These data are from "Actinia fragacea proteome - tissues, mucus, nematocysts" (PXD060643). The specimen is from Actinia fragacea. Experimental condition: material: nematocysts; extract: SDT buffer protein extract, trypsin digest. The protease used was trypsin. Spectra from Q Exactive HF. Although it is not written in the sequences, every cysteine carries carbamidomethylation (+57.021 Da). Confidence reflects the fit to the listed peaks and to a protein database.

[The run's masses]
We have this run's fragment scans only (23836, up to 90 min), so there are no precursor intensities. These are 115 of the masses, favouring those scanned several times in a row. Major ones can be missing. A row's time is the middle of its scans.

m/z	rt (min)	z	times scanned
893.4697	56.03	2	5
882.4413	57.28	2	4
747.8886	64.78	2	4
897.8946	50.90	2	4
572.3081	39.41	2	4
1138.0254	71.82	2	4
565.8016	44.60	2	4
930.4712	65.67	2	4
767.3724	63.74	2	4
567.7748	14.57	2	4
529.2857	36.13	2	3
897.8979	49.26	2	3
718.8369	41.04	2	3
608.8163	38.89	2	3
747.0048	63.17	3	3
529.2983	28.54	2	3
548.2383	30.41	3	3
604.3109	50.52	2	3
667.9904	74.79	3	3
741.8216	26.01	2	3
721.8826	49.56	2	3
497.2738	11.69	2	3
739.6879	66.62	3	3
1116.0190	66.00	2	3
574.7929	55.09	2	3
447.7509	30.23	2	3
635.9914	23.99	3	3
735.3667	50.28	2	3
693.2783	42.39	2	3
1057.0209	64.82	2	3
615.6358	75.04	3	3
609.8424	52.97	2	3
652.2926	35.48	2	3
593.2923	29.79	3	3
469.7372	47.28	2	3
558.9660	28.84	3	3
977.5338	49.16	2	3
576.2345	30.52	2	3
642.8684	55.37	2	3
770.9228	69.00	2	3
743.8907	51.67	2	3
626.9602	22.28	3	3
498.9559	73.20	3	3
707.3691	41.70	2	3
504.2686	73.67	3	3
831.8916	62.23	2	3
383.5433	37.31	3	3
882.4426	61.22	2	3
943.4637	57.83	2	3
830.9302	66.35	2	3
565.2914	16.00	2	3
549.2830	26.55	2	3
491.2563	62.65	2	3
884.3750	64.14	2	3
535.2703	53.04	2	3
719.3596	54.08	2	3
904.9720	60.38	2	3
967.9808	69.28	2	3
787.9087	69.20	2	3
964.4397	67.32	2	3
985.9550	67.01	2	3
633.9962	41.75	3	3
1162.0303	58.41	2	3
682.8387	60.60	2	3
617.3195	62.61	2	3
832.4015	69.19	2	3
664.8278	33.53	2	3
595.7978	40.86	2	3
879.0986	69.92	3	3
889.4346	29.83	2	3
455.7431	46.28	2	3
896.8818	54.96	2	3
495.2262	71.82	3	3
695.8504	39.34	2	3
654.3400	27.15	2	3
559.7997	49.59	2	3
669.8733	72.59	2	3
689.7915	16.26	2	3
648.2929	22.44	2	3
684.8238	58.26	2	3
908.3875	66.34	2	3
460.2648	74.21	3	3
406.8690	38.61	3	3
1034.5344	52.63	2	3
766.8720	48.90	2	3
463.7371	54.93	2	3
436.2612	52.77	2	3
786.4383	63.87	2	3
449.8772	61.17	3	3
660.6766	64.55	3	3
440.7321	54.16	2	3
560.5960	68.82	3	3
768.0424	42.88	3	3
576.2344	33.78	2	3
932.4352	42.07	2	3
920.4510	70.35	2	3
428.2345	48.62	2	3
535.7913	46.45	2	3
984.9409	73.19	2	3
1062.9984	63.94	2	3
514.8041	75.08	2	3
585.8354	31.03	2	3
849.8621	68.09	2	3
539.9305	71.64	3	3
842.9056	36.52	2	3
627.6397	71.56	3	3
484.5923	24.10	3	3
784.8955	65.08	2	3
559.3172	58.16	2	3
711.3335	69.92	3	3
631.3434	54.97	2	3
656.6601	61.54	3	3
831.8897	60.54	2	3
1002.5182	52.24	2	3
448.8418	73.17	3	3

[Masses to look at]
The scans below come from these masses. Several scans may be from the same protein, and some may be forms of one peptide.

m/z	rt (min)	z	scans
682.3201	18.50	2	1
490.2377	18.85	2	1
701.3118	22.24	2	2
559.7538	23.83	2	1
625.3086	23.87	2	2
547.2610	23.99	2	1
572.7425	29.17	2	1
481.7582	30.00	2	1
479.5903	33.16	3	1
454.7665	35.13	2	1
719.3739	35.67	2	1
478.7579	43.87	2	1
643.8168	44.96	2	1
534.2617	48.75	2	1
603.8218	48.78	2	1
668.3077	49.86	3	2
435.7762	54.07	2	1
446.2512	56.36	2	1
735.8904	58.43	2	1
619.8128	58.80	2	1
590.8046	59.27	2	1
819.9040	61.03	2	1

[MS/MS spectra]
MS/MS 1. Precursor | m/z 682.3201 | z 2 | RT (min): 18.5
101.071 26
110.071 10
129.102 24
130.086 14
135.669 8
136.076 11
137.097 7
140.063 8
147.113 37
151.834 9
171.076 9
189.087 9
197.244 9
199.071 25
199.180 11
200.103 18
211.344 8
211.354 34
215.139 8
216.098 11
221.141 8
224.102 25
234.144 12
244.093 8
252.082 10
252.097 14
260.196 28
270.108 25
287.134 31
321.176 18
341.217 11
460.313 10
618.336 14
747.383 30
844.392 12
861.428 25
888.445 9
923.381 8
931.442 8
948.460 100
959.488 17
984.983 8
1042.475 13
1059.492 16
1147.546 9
Fragment matches: {"y_1": 147.113, "y_2": 260.196, "y_4": 460.313, "y_7": 747.383, "y_8": 861.428, "y_9": 948.460, "y_11": 1147.546, "y_1-18": 129.102, "y_1-17": 130.086, "y_8-17": 844.392, "y_9-17": 931.442, "y_10-17": 1059.492, "b_2-18": 199.071, "b_3-18": 270.108, "a_2": 189.087, "internal-AQ": 200.103, "internal-QS": 216.098, "internal-SAQ": 287.134, "immonium Q": 101.071}
Call: ESAQSNGDDTVLK
Probability correct: 99%

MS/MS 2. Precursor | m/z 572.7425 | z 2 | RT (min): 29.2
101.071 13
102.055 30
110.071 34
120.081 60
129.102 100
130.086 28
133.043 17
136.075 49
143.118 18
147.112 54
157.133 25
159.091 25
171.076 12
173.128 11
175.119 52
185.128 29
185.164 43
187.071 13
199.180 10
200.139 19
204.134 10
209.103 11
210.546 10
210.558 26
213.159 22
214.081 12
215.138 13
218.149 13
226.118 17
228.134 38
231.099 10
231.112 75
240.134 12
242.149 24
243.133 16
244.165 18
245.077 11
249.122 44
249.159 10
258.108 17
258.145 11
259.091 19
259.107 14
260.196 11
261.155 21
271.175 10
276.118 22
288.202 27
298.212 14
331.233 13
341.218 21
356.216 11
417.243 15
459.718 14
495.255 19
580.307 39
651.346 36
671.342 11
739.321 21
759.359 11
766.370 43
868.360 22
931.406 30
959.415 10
Fragment matches: {"y_1": 147.112, "y_2": 261.155, "y_4": 495.255, "y_6": 739.321, "y_7": 868.360, "y_1-18": 129.102, "y_1-17": 130.086, "b_2-18": 259.107, "a_1": 102.055, "a_2": 249.122, "immonium F": 120.081}
Call: EFEDESFNK
Probability correct: 99%

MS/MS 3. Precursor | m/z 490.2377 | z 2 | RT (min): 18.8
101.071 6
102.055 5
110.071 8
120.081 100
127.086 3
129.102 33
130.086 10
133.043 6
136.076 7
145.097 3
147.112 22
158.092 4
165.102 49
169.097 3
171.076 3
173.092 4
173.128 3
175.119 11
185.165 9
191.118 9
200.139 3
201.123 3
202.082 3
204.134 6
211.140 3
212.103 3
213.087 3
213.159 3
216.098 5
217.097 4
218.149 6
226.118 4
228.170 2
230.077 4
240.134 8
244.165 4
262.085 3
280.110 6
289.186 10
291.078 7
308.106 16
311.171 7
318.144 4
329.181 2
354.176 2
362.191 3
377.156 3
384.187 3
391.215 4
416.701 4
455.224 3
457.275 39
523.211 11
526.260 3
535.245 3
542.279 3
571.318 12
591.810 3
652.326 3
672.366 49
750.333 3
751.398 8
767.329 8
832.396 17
Fragment matches: {"y_1": 147.112, "y_2": 218.149, "y_3": 289.186, "y_5": 457.275, "y_6": 571.318, "y_7": 672.366, "y_8": 832.396, "y_8(2+)": 416.701, "b_2": 308.106, "y_1-18": 129.102, "y_1-17": 130.086, "y_2-18": 200.139, "y_2-17": 201.123, "a_2": 280.110, "internal-PA": 169.097, "internal-NP": 212.103, "internal-TN": 216.098, "internal-PAA": 240.134, "internal-CT": 262.085, "internal-PAAA": 311.171, "internal-NPAA": 354.176, "internal-TNPA": 384.187, "immonium F": 120.081, "immonium C(cam)": 133.043}
Call: FCTNPAAAK
Probability correct: 99%

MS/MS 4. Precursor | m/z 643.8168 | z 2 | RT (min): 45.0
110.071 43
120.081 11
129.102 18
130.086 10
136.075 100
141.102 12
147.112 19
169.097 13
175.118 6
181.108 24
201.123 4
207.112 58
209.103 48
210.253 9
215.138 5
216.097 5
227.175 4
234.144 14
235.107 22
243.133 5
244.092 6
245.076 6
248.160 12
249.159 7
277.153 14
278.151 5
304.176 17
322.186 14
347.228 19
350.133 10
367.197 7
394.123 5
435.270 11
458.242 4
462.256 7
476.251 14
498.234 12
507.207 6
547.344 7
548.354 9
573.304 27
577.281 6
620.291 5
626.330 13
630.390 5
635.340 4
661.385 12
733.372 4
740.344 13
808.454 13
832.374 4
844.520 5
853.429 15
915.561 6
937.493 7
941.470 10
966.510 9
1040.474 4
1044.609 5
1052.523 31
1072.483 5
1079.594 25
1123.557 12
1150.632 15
Fragment matches: {"y_1": 147.112, "y_2": 248.160, "y_3": 347.228, "y_5": 547.344, "y_6": 661.385, "y_7": 808.454, "y_8": 937.493, "y_9": 1052.523, "y_10": 1123.557, "b_2": 235.107, "b_3": 350.133, "y_1-18": 129.102, "y_1-17": 130.086, "a_2": 207.112, "internal-SI": 201.123, "internal-N(deam)E": 245.076, "immonium F": 120.081, "immonium Y": 136.075}
Call: YAN(deam)EFNSIVTK
Probability correct: 99%

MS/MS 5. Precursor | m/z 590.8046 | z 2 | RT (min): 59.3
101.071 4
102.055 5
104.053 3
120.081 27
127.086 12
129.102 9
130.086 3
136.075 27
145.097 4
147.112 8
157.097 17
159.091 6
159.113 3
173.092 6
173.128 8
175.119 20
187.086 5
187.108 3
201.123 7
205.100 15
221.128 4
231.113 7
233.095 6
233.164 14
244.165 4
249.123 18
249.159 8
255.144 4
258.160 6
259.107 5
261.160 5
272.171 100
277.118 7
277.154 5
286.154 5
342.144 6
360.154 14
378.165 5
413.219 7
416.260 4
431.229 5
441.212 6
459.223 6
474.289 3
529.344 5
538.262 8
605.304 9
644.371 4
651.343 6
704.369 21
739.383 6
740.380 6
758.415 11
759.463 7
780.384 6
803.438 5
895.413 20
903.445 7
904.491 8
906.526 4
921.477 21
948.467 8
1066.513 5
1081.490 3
Fragment matches: {"y_1": 175.119, "y_2": 272.171, "y_5": 605.304, "y_6": 704.369, "y_7": 803.438, "y_8": 904.491, "b_2": 277.118, "b_3": 378.165, "y_2-17": 255.144, "b_2-18": 259.107, "b_3-18": 360.154, "b_4-18": 459.223, "a_1": 102.055, "a_2": 249.123, "internal-TV-28": 173.128, "internal-TV": 201.123, "immonium F": 120.081}
Call: EFTVVAFDPR
Probability correct: 99%

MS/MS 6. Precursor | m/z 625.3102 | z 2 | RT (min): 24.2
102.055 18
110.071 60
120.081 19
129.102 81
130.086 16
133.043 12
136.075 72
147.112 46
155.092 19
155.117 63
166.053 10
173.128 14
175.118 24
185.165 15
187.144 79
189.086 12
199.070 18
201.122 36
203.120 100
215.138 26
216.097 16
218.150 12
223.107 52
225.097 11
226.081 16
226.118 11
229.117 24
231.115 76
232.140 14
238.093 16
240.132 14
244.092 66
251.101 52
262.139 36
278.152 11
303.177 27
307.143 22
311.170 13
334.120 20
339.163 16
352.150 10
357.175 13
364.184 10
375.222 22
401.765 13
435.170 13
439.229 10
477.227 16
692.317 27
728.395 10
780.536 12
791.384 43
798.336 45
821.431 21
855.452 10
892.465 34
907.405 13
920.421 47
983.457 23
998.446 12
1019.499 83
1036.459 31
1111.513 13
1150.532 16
Fragment matches: {"y_1": 147.112, "y_4": 477.227, "y_6": 692.317, "y_7": 791.384, "y_8": 920.421, "y_9": 1019.499, "y_10": 1150.532, "b_2": 231.115, "y_1-18": 129.102, "y_1-17": 130.086, "a_2": 203.120, "immonium E": 102.055}
Call: VMVEVNTSNEK
Probability correct: 99%

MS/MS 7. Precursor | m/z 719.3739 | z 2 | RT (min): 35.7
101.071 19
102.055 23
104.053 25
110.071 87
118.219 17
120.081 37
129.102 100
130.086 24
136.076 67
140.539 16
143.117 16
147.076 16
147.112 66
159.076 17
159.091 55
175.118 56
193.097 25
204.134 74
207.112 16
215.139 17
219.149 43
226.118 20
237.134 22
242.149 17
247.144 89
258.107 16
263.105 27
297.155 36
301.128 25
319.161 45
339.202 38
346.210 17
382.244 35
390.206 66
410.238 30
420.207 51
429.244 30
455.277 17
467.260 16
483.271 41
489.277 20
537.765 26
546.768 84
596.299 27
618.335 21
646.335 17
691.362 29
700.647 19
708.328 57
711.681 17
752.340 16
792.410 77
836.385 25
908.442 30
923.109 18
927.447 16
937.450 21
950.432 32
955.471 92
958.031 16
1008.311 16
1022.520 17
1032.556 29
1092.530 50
Fragment matches: {"y_1": 147.112, "y_2": 204.134, "y_3": 319.161, "y_4": 420.207, "y_7": 691.362, "y_8": 792.410, "y_9": 955.471, "y_10": 1092.530, "y_10(2+)": 546.768, "y_11(2+)": 596.299, "b_2": 247.144, "b_3": 346.210, "b_4": 483.271, "b_5": 646.335, "y_1-18": 129.102, "y_1-17": 130.086, "y_10-18(2+)": 537.765, "a_2": 219.149, "a_4": 455.277, "a_5": 618.335, "internal-TG": 159.076, "internal-TL": 215.139, "internal-VH": 237.134, "internal-HY": 301.128, "immonium H": 110.071, "immonium F": 120.081, "immonium Y": 136.076}
Call: VFVHYTGTLTN(deam)GK
Probability correct: 99%

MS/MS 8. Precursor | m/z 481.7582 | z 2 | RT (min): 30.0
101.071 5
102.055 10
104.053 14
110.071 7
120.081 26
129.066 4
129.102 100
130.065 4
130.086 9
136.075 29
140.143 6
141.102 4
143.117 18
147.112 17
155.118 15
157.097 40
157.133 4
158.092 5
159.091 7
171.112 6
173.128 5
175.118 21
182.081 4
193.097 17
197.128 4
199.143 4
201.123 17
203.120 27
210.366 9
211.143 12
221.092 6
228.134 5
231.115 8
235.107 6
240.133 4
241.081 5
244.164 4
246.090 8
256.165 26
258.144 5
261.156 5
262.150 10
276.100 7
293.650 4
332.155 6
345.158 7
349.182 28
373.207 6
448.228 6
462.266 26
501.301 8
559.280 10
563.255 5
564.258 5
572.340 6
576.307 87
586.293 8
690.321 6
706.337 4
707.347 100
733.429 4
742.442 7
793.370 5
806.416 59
Fragment matches: {"y_1": 175.118, "y_2": 262.150, "y_3": 349.182, "y_4": 462.266, "y_5": 576.307, "y_6": 707.347, "y_7": 806.416, "b_2": 157.097, "b_3": 256.165, "y_1-17": 158.092, "y_3-17": 332.155, "y_5-17": 559.280, "y_6-17": 690.321, "a_2": 129.102, "internal-IS-28": 173.128, "internal-VV": 199.143, "internal-IS": 201.123, "internal-VM-28": 203.120, "internal-NI": 228.134, "internal-VM": 231.115, "internal-MN": 246.090, "internal-VMN": 345.158, "immonium M": 104.053}
Call: GVVMNISSR
Probability correct: 99%

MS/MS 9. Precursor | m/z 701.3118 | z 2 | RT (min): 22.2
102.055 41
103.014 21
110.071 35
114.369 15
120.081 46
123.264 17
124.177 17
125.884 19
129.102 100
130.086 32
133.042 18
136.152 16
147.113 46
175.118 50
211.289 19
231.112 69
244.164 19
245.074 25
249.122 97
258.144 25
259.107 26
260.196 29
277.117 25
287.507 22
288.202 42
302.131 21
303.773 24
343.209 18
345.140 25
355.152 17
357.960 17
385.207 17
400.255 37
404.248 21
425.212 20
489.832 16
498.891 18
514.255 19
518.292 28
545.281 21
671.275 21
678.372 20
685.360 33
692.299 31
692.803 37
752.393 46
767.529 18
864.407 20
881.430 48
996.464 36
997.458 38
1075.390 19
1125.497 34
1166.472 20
Compared with scan 2, the neutral mass is about 257.14 Da heavier. The peaks in common include that scan's y_1. Moved by the same mass: that scan's y_2 to 518.292 (y_4 here), y_4 to 752.393 (y_6 here), y_6 to 996.464 (y_8 here), y_7 to 1125.497 (y_9 here).
Fragment matches: {"y_1": 147.113, "y_3": 404.248, "y_4": 518.292, "y_6": 752.393, "y_7": 881.430, "y_8": 996.464, "y_9": 1125.497, "b_2": 277.117, "y_1-18": 129.102, "y_1-17": 130.086, "y_2-18": 258.144, "y_7-17": 864.407, "b_2-18": 259.107, "a_1": 102.055, "a_2": 249.122, "parent-18(2+)": 692.299, "parent-17(2+)": 692.803, "immonium F": 120.081}
Call: EFEDESFNKEK
Probability correct: 99%

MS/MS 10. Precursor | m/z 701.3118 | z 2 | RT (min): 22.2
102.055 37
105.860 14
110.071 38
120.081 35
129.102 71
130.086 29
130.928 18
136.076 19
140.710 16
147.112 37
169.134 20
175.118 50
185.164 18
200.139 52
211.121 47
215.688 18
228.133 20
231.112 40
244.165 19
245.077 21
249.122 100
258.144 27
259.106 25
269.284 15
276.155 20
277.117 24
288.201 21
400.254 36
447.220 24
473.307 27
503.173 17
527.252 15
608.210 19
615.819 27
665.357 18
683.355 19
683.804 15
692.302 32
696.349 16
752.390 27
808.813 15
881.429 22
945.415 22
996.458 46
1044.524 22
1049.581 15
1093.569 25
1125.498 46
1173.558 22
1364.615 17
The same precursor as scan 9 and at about the same time. The peaks in common include that scan's b_2, y_1, y_6, y_7, y_8 and y_9.
Fragment matches: {"y_1": 147.112, "y_2": 276.155, "y_5": 665.357, "y_6": 752.390, "y_7": 881.429, "y_8": 996.458, "y_9": 1125.498, "b_2": 277.117, "y_1-18": 129.102, "y_1-17": 130.086, "y_2-18": 258.144, "b_2-18": 259.106, "b_4-18": 503.173, "a_1": 102.055, "a_2": 249.122, "parent-18(2+)": 692.302, "immonium F": 120.081}
Call: EFEDESFNKEK
Probability correct: 99%

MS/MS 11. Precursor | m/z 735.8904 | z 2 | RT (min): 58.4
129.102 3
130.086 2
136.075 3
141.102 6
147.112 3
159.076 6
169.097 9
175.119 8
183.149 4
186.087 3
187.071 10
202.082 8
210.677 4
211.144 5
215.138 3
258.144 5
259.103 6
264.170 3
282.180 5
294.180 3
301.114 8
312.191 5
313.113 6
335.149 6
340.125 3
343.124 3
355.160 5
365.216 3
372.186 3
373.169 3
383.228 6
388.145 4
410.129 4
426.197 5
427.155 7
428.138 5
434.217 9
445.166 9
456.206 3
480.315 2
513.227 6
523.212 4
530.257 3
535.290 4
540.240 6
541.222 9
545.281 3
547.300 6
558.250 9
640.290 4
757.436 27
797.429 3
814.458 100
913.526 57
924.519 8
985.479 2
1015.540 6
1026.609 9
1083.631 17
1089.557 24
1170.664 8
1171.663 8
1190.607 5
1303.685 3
Fragment matches: {"y_1": 175.119, "y_2": 335.149, "y_3": 434.217, "y_4": 547.300, "y_6": 757.436, "y_7": 814.458, "y_8": 913.526, "y_9": 1026.609, "y_10": 1083.631, "y_11": 1170.664, "b_2": 187.071, "b_3": 301.114, "b_4": 388.145, "b_5": 445.166, "b_6": 558.250, "y_7-17": 797.429, "b_5-18": 427.155, "b_5-17": 428.138, "b_6-18": 540.240, "b_6-17": 541.222, "b_7-17": 640.290, "a_2": 159.076, "a_6": 530.257, "internal-PI-28": 183.149, "internal-AN": 186.087, "internal-NS": 202.082, "internal-PI": 211.144, "internal-SGL": 258.144, "internal-NSG": 259.103, "internal-NSGL": 372.186, "y_11 isotope": 1171.663}
Call: DANSGLVGPIIVCR
Probability correct: 99%

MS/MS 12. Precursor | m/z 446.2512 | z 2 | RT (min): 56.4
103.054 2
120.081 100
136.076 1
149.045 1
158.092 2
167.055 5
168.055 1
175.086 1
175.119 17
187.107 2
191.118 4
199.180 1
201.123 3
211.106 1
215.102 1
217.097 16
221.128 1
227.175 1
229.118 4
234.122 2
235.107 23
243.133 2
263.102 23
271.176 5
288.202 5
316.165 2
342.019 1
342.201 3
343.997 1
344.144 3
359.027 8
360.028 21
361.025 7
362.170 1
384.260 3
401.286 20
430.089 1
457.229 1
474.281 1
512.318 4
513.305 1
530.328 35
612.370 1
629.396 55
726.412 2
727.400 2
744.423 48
Fragment matches: {"y_1": 175.119, "y_2": 288.202, "y_3": 401.286, "y_4": 530.328, "y_5": 629.396, "y_6": 744.423, "b_2": 263.102, "b_3": 362.170, "y_1-17": 158.092, "y_2-17": 271.176, "y_3-17": 384.260, "y_4-18": 512.318, "y_4-17": 513.305, "y_5-17": 612.370, "y_6-18": 726.412, "y_6-17": 727.400, "a_2": 235.107, "internal-DV-28": 187.107, "internal-LL-28": 199.180, "internal-VE-28": 201.123, "internal-VE-18": 211.106, "internal-DV": 215.102, "internal-LL": 227.175, "internal-VE": 229.118, "internal-EL": 243.133, "internal-VEL": 342.201, "internal-DVE": 344.144, "internal-DVEL": 457.229, "immonium F": 120.081}
Call: FDVELLR
Probability correct: 99%

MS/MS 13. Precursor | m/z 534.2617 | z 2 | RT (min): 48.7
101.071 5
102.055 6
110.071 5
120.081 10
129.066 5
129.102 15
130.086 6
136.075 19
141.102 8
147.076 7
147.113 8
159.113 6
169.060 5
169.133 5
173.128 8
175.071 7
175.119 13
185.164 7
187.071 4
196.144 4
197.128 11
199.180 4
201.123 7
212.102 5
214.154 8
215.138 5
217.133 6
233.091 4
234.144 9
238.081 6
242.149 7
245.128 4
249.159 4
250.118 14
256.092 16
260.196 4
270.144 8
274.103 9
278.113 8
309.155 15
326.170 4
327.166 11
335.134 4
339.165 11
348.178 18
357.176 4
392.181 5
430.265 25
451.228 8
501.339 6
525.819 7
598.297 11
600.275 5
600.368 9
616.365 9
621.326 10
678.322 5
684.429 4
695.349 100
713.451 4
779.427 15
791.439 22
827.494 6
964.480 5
Fragment matches: {"y_1": 175.119, "y_3": 451.228, "y_4": 598.297, "y_5": 695.349, "y_5(2+)": 348.178, "b_2": 187.071, "b_3": 274.103, "y_5-17": 678.322, "b_2-18": 169.060, "b_3-18": 256.092, "a_1": 102.055, "immonium F": 120.081}
Call: EGSVPFFER
Probability correct: 99%

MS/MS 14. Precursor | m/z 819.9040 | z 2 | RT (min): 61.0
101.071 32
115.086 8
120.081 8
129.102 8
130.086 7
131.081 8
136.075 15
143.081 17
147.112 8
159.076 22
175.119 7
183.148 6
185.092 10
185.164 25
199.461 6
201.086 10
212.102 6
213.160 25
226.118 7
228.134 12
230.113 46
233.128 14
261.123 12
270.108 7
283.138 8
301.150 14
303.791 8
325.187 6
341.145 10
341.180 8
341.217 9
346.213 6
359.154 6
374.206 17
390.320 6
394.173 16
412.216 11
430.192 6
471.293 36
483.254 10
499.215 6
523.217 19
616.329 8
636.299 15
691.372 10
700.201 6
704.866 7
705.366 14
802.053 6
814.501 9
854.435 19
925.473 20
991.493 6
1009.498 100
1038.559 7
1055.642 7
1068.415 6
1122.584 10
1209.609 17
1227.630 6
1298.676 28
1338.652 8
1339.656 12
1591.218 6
Fragment matches: {"y_1": 147.112, "y_3": 394.173, "y_4": 523.217, "y_5": 636.299, "y_8": 1009.498, "y_9": 1122.584, "y_10": 1209.609, "y_11": 1338.652, "b_2": 159.076, "b_3": 230.113, "b_4": 301.150, "b_5": 430.192, "y_1-18": 129.102, "y_1-17": 130.086, "y_8-18": 991.493, "b_3-18": 212.102, "b_4-18": 283.138, "b_6-18": 499.215, "b_12-18": 1227.630, "a_2": 131.081, "internal-AA-28": 115.086, "internal-AA": 143.081, "internal-AE": 201.086, "internal-PY-28": 233.128, "internal-PY": 261.123, "internal-AAES": 359.154, "internal-LPY": 374.206, "internal-PYLLE": 616.329, "immonium Y": 136.075, "y_11 isotope": 1339.656}
Call: SAAAESLPYLLECSK
Probability correct: 99%
Apparently also in the isolation window: IVQPYIAYGYPNLK, 2+, precursor 819.95. Ions: b_2 213.160, b_3 341.217, y_4 471.293, y_6 691.372, y_7 854.435, y_8 925.473, y_9 1038.559, y_11 1298.676

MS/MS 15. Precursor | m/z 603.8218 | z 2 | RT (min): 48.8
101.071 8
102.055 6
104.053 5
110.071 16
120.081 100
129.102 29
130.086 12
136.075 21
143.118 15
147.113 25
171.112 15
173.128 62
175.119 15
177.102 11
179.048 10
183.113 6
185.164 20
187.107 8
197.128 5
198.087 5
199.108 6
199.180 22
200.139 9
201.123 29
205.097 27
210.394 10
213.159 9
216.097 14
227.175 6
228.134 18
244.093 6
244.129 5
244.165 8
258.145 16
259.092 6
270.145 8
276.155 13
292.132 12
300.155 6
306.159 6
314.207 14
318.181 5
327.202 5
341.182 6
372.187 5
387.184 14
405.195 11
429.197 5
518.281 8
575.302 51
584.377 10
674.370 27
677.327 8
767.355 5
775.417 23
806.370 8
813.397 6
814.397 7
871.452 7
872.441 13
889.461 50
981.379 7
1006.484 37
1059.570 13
Fragment matches: {"y_1": 147.113, "y_2": 276.155, "y_3": 405.195, "y_4": 518.281, "y_5": 575.302, "y_6": 674.370, "y_7": 775.417, "y_8": 889.461, "y_10": 1059.570, "b_2": 205.097, "b_3": 318.181, "y_1-18": 129.102, "y_1-17": 130.086, "y_2-18": 258.145, "y_3-18": 387.184, "y_8-18": 871.452, "y_8-17": 872.441, "a_2": 177.102, "internal-GI-28": 143.118, "internal-GI": 171.112, "internal-TV-28": 173.128, "internal-TV-18": 183.113, "internal-NT-18": 198.087, "internal-IN-28": 200.139, "internal-TV": 201.123, "internal-NT": 216.097, "internal-IN": 228.134, "internal-EE": 259.092, "internal-GLE": 300.155, "internal-NTVG": 372.187, "internal-GLEE": 429.197, "immonium E": 102.055, "immonium F": 120.081}
Call: FGINTVGLEEK
Probability correct: 99%

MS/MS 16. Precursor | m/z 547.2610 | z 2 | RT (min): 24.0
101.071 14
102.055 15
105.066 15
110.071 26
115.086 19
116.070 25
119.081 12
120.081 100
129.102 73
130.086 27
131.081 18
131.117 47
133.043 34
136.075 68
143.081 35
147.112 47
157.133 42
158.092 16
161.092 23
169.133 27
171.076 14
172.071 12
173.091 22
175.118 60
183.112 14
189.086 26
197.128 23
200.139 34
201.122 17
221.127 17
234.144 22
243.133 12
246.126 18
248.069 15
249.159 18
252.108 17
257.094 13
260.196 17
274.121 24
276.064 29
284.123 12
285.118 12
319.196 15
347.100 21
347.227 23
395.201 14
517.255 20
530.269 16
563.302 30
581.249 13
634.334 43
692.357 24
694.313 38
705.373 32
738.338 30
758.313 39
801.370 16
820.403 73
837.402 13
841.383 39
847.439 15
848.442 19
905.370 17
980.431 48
Fragment matches: {"y_1": 147.112, "y_2": 234.144, "y_3": 347.227, "y_5": 563.302, "y_6": 634.334, "y_7": 705.373, "y_8": 820.403, "y_9": 980.431, "b_2": 274.121, "y_1-18": 129.102, "y_1-17": 130.086, "a_2": 246.126, "internal-CDA": 347.100, "immonium E": 102.055, "immonium C(cam)": 133.043}
Call: ICDAASELSK
Probability correct: 99%

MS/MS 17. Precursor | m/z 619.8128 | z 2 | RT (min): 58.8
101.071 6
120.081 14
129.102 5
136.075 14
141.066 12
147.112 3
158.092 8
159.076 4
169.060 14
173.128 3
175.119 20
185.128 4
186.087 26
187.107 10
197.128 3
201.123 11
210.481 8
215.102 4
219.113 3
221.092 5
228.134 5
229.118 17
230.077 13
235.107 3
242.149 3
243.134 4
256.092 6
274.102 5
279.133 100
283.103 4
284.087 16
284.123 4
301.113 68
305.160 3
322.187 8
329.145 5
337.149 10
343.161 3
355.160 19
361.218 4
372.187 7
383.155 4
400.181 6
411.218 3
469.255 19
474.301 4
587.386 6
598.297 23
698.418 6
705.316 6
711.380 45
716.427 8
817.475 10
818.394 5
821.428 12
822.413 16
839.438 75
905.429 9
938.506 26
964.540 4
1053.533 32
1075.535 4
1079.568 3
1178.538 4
Fragment matches: {"y_1": 175.119, "y_2": 322.187, "y_3": 469.255, "y_4": 598.297, "y_5": 711.380, "y_6": 839.438, "y_7": 938.506, "y_8": 1053.533, "b_2": 186.087, "b_3": 301.113, "b_4": 400.181, "y_2-17": 305.160, "y_6-18": 821.428, "y_6-17": 822.413, "y_6-18(2+)": 411.218, "b_2-17": 169.060, "b_3-18": 283.103, "b_3-17": 284.087, "b_4-17": 383.155, "a_2": 158.092, "a_4": 372.187, "internal-DV-28": 187.107, "internal-DV": 215.102, "internal-VQ": 228.134, "internal-ND": 230.077, "internal-QL": 242.149, "internal-LE": 243.134, "internal-NDV": 329.145, "internal-DVQ": 343.161, "immonium Q": 101.071, "immonium F": 120.081}
Call: ANDVQLEFFR
Probability correct: 99%
Apparently also in the isolation window: ASDFTELIVSR, 2+, precursor 619.33. Ions: b_2 159.076, b_3 274.102, y_3 361.218, y_4 474.301, y_5 587.386, y_6 716.427, y_7 817.475, y_8 964.540, y_9 1079.568

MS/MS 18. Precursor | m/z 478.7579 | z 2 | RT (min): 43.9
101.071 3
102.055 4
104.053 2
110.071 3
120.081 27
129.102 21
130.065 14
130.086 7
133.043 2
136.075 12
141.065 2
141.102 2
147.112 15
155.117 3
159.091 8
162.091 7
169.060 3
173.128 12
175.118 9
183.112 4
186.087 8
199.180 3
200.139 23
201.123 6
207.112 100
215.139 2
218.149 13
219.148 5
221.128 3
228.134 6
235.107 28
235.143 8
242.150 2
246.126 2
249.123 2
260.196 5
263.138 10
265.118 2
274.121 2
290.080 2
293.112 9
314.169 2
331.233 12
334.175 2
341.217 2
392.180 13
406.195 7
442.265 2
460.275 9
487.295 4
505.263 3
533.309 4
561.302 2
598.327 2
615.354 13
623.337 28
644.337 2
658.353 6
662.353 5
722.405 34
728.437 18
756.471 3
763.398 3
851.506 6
Fragment matches: {"y_1": 147.112, "y_2": 218.149, "y_3": 331.233, "y_4": 460.275, "y_5": 623.337, "y_6": 722.405, "b_2": 235.107, "b_3": 334.175, "y_1-18": 129.102, "y_1-17": 130.086, "y_2-18": 200.139, "y_2-17": 201.123, "y_4-18": 442.265, "a_2": 207.112, "internal-VY-28": 235.143, "internal-VY": 263.138, "internal-YE-28": 265.118, "internal-YE": 293.112, "internal-ELA": 314.169, "internal-VYE": 392.180, "internal-YEL": 406.195, "internal-VYEL": 505.263, "immonium E": 102.055, "immonium F": 120.081, "immonium Y": 136.075}
Call: SFVYELAK
Probability correct: 99%

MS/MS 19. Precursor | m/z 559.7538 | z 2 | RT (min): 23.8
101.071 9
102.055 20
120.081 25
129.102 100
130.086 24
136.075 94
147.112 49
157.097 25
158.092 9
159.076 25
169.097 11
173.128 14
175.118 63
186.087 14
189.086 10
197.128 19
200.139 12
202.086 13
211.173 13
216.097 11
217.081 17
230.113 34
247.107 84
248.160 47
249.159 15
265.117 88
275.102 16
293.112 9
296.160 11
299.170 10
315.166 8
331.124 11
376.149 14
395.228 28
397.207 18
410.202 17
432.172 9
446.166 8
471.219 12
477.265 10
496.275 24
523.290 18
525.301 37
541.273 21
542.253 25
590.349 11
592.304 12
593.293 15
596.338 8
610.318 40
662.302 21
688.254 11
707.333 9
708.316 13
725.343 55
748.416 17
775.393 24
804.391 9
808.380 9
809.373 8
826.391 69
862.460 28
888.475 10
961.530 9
Fragment matches: {"y_1": 147.112, "y_2": 248.160, "y_3": 395.228, "y_4": 496.275, "y_5": 610.318, "y_6": 725.343, "y_7": 826.391, "b_2": 293.112, "y_1-18": 129.102, "y_1-17": 130.086, "y_5-18": 592.304, "y_5-17": 593.293, "y_6-18": 707.333, "y_6-17": 708.316, "y_7-18": 808.380, "b_2-18": 275.102, "b_3-18": 376.149, "a_1": 102.055, "a_2": 265.117, "internal-TD-28": 189.086, "internal-NT": 216.097, "internal-TD": 217.081, "internal-TDN": 331.124, "internal-TDNT": 432.172, "immonium F": 120.081, "immonium Y": 136.075}
Call: EYTDNTFTK
Probability correct: 99%

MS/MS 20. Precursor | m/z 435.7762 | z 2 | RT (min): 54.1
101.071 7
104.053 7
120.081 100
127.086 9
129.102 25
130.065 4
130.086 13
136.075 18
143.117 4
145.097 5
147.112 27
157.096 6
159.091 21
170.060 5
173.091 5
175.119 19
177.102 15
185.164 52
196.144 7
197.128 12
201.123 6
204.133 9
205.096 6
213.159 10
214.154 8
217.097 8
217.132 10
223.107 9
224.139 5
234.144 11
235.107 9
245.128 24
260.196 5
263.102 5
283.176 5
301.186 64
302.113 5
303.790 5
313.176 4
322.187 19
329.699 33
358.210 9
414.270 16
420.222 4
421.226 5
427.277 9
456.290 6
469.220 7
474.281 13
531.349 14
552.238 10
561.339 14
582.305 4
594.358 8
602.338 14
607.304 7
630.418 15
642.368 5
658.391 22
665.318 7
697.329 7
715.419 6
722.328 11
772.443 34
Fragment matches: {"y_1": 147.112, "y_2": 204.133, "y_3": 301.186, "y_4": 414.270, "y_5": 561.339, "y_6": 658.391, "y_6(2+)": 329.699, "b_2": 213.159, "y_1-18": 129.102, "y_1-17": 130.086, "y_3-18": 283.176, "a_2": 185.164, "internal-PF-28": 217.132, "internal-PF": 245.128, "internal-IPF": 358.210, "immonium F": 120.081}
Call: VIPFLPGK
Probability correct: 99%

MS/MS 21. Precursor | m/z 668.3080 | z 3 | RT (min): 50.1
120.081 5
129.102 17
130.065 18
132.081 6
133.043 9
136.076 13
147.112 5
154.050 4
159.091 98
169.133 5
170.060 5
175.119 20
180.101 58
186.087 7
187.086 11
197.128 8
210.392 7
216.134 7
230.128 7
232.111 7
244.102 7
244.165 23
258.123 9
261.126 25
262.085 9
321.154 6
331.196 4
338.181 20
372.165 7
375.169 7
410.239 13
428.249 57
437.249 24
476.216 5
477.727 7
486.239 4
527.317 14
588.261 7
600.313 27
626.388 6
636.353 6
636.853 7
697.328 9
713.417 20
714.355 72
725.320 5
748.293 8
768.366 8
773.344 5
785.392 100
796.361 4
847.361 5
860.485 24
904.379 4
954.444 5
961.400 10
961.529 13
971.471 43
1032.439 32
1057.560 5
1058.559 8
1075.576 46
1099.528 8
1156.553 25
Fragment matches: none made
Call: unassigned

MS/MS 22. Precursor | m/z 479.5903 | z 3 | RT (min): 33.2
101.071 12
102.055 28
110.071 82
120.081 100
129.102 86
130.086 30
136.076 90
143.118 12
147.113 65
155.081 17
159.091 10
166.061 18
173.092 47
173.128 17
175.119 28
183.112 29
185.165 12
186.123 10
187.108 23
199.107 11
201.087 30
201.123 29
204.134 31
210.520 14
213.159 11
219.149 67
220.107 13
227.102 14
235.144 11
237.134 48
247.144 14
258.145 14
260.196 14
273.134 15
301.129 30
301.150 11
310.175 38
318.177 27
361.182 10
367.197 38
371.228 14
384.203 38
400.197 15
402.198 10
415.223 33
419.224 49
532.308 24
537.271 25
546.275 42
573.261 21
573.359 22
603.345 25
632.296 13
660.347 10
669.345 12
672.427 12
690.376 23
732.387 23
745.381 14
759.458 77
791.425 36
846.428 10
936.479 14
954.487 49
Compared with scan 7, the neutral mass is about 0.98 Da lighter. The peaks in common include that scan's b_2, y_1 and y_2. Shifted by that mass: that scan's y_3 to 318.177, y_4 to 419.224, y_7 to 690.376, y_8 to 791.425, y_9 to 954.487.
Fragment matches: {"y_1": 147.113, "y_2": 204.134, "y_3": 318.177, "y_4": 419.224, "y_5": 532.308, "y_7": 690.376, "y_8": 791.425, "y_9": 954.487, "y_10(2+)": 546.275, "y_12(2+)": 669.345, "b_2": 247.144, "y_1-18": 129.102, "y_1-17": 130.086, "y_2-18": 186.123, "y_2-17": 187.108, "y_3-17": 301.150, "y_4-17": 402.198, "y_5-17(2+)": 258.145, "y_9-18": 936.479, "y_10-18(2+)": 537.271, "a_2": 219.149, "internal-VH": 237.134, "internal-HY-28": 273.134, "internal-HY": 301.129, "internal-FVH": 384.203, "internal-VHY": 400.197, "immonium H": 110.071, "immonium F": 120.081, "immonium Y": 136.076}
Call: VFVHYTGTLTNGK
Probability correct: 99%

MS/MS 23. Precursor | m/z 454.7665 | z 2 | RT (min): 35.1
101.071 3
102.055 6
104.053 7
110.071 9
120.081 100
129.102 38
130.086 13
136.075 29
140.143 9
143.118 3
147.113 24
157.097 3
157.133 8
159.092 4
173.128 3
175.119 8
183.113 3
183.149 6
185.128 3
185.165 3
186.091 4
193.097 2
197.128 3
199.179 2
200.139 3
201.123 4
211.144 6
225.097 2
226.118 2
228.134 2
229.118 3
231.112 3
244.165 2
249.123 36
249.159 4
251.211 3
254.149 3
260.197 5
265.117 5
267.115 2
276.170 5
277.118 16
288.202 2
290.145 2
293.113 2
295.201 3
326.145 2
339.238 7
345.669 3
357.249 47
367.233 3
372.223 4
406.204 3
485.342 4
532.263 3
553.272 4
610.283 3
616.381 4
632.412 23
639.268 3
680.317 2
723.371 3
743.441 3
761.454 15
Fragment matches: {"y_1": 147.113, "y_2": 260.197, "y_3": 357.249, "y_4": 485.342, "y_5": 632.412, "y_6": 761.454, "b_2": 277.118, "y_1-18": 129.102, "y_1-17": 130.086, "y_3-18": 339.238, "y_6-18": 743.441, "y_6-18(2+)": 372.223, "a_2": 249.123, "internal-PL-28": 183.149, "internal-PL": 211.144, "internal-FK": 276.170, "immonium E": 102.055, "immonium F": 120.081}
Call: FEFKPLK
Probability correct: 99%

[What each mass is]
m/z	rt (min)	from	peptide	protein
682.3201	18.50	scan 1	ESAQSNGDDTVLK	Importin-5-like (A0A6P8J111)
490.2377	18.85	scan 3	FCTNPAAAK	Hephaestin-like protein isoform X1 (A0A6P8J5W3)
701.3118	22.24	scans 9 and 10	EFEDESFNKEK	Hephaestin-like protein isoform X1 (A0A6P8J5W3)
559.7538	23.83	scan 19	EYTDNTFTK	Hephaestin-like protein isoform X1 (A0A6P8J5W3)
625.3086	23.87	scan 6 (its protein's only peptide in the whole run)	VMVEVNTSNEK	Pyridoxal phosphate homeostasis protein (A0A6P8ICY2) (rests on one peptide)
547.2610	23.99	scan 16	ICDAASELSK	Importin-5-like (A0A6P8J111)
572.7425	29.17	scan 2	EFEDESFNK	Hephaestin-like protein isoform X1 (A0A6P8J5W3)
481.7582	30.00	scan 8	GVVMNISSR	Very-long-chain 3-oxoacyl-CoA reductase-B-like (A0A6P8I5V7)
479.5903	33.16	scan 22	VFVHYTGTLTNGK	peptidylprolyl isomerase (A0A6P8HX91)
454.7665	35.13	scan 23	FEFKPLK	5'-3' exoribonuclease 2-like isoform X1 (A0A6P8HG67)
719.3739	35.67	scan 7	VFVHYTGTLTN(deam)GK	peptidylprolyl isomerase (A0A6P8HX91)
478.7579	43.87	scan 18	SFVYELAK	Very-long-chain 3-oxoacyl-CoA reductase-B-like (A0A6P8I5V7)
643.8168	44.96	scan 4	YAN(deam)EFNSIVTK	Valacyclovir hydrolase-like isoform X1 (A0A6P8HXA1)
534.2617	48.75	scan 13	EGSVPFFER	Importin-5-like (A0A6P8J111)
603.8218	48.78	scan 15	FGINTVGLEEK	Importin-5-like (A0A6P8J111)
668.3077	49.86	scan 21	unknown	-
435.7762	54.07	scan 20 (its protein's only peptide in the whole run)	VIPFLPGK	SH3 and PX domain-containing protein 2A-like (A0A6P8I9B6) (rests on one peptide)
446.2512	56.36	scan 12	FDVELLR	peptidylprolyl isomerase (A0A6P8HX91)
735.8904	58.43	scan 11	DANSGLVGPIIVCR	Hephaestin-like protein isoform X1 (A0A6P8J5W3)
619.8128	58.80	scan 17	ANDVQLEFFR	Dolichyl-diphosphooligosaccharide--protein glycosyltransferase 48 kDa subunit (A0A6P8HLG9)
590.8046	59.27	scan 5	EFTVVAFDPR	Valacyclovir hydrolase-like isoform X1 (A0A6P8HXA1)
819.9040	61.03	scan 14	SAAAESLPYLLECSK	Importin-5-like (A0A6P8J111)

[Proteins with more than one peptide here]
- Scans 1, 13, 14, 15 and 16: 5 peptides of Importin-5-like (LOC116307197, A0A6P8J111, Actinia tenebrosa). These scans cover residues 110-119, 227-239, 672-682, 725-739 and 859-867 of its 1102 residues.
- Scans 2, 3, 9, 10, 11 and 19: 5 peptides of Hephaestin-like protein isoform X1 (LOC116308768, A0A6P8J5W3, Actinia tenebrosa). These scans cover residues 87-95, 255-263, 797-807 and 914-927 of its 1123 residues.
- Scans 4 and 5: 2 peptides of Valacyclovir hydrolase-like isoform X1 (LOC116296140, A0A6P8HXA1, Actinia tenebrosa). These scans cover residues 91-100 and 281-291 of its 299 residues.
- Scans 7, 12 and 22: 2 peptides of peptidylprolyl isomerase (LOC116296133, A0A6P8HX91, Actinia tenebrosa). These scans cover residues 23-35 and 100-106 of its 108 residues.
- Scans 8 and 18: 2 peptides of Very-long-chain 3-oxoacyl-CoA reductase-B-like (LOC116298883, A0A6P8I5V7, Actinia tenebrosa). These scans cover residues 63-70 and 178-186 of its 312 residues.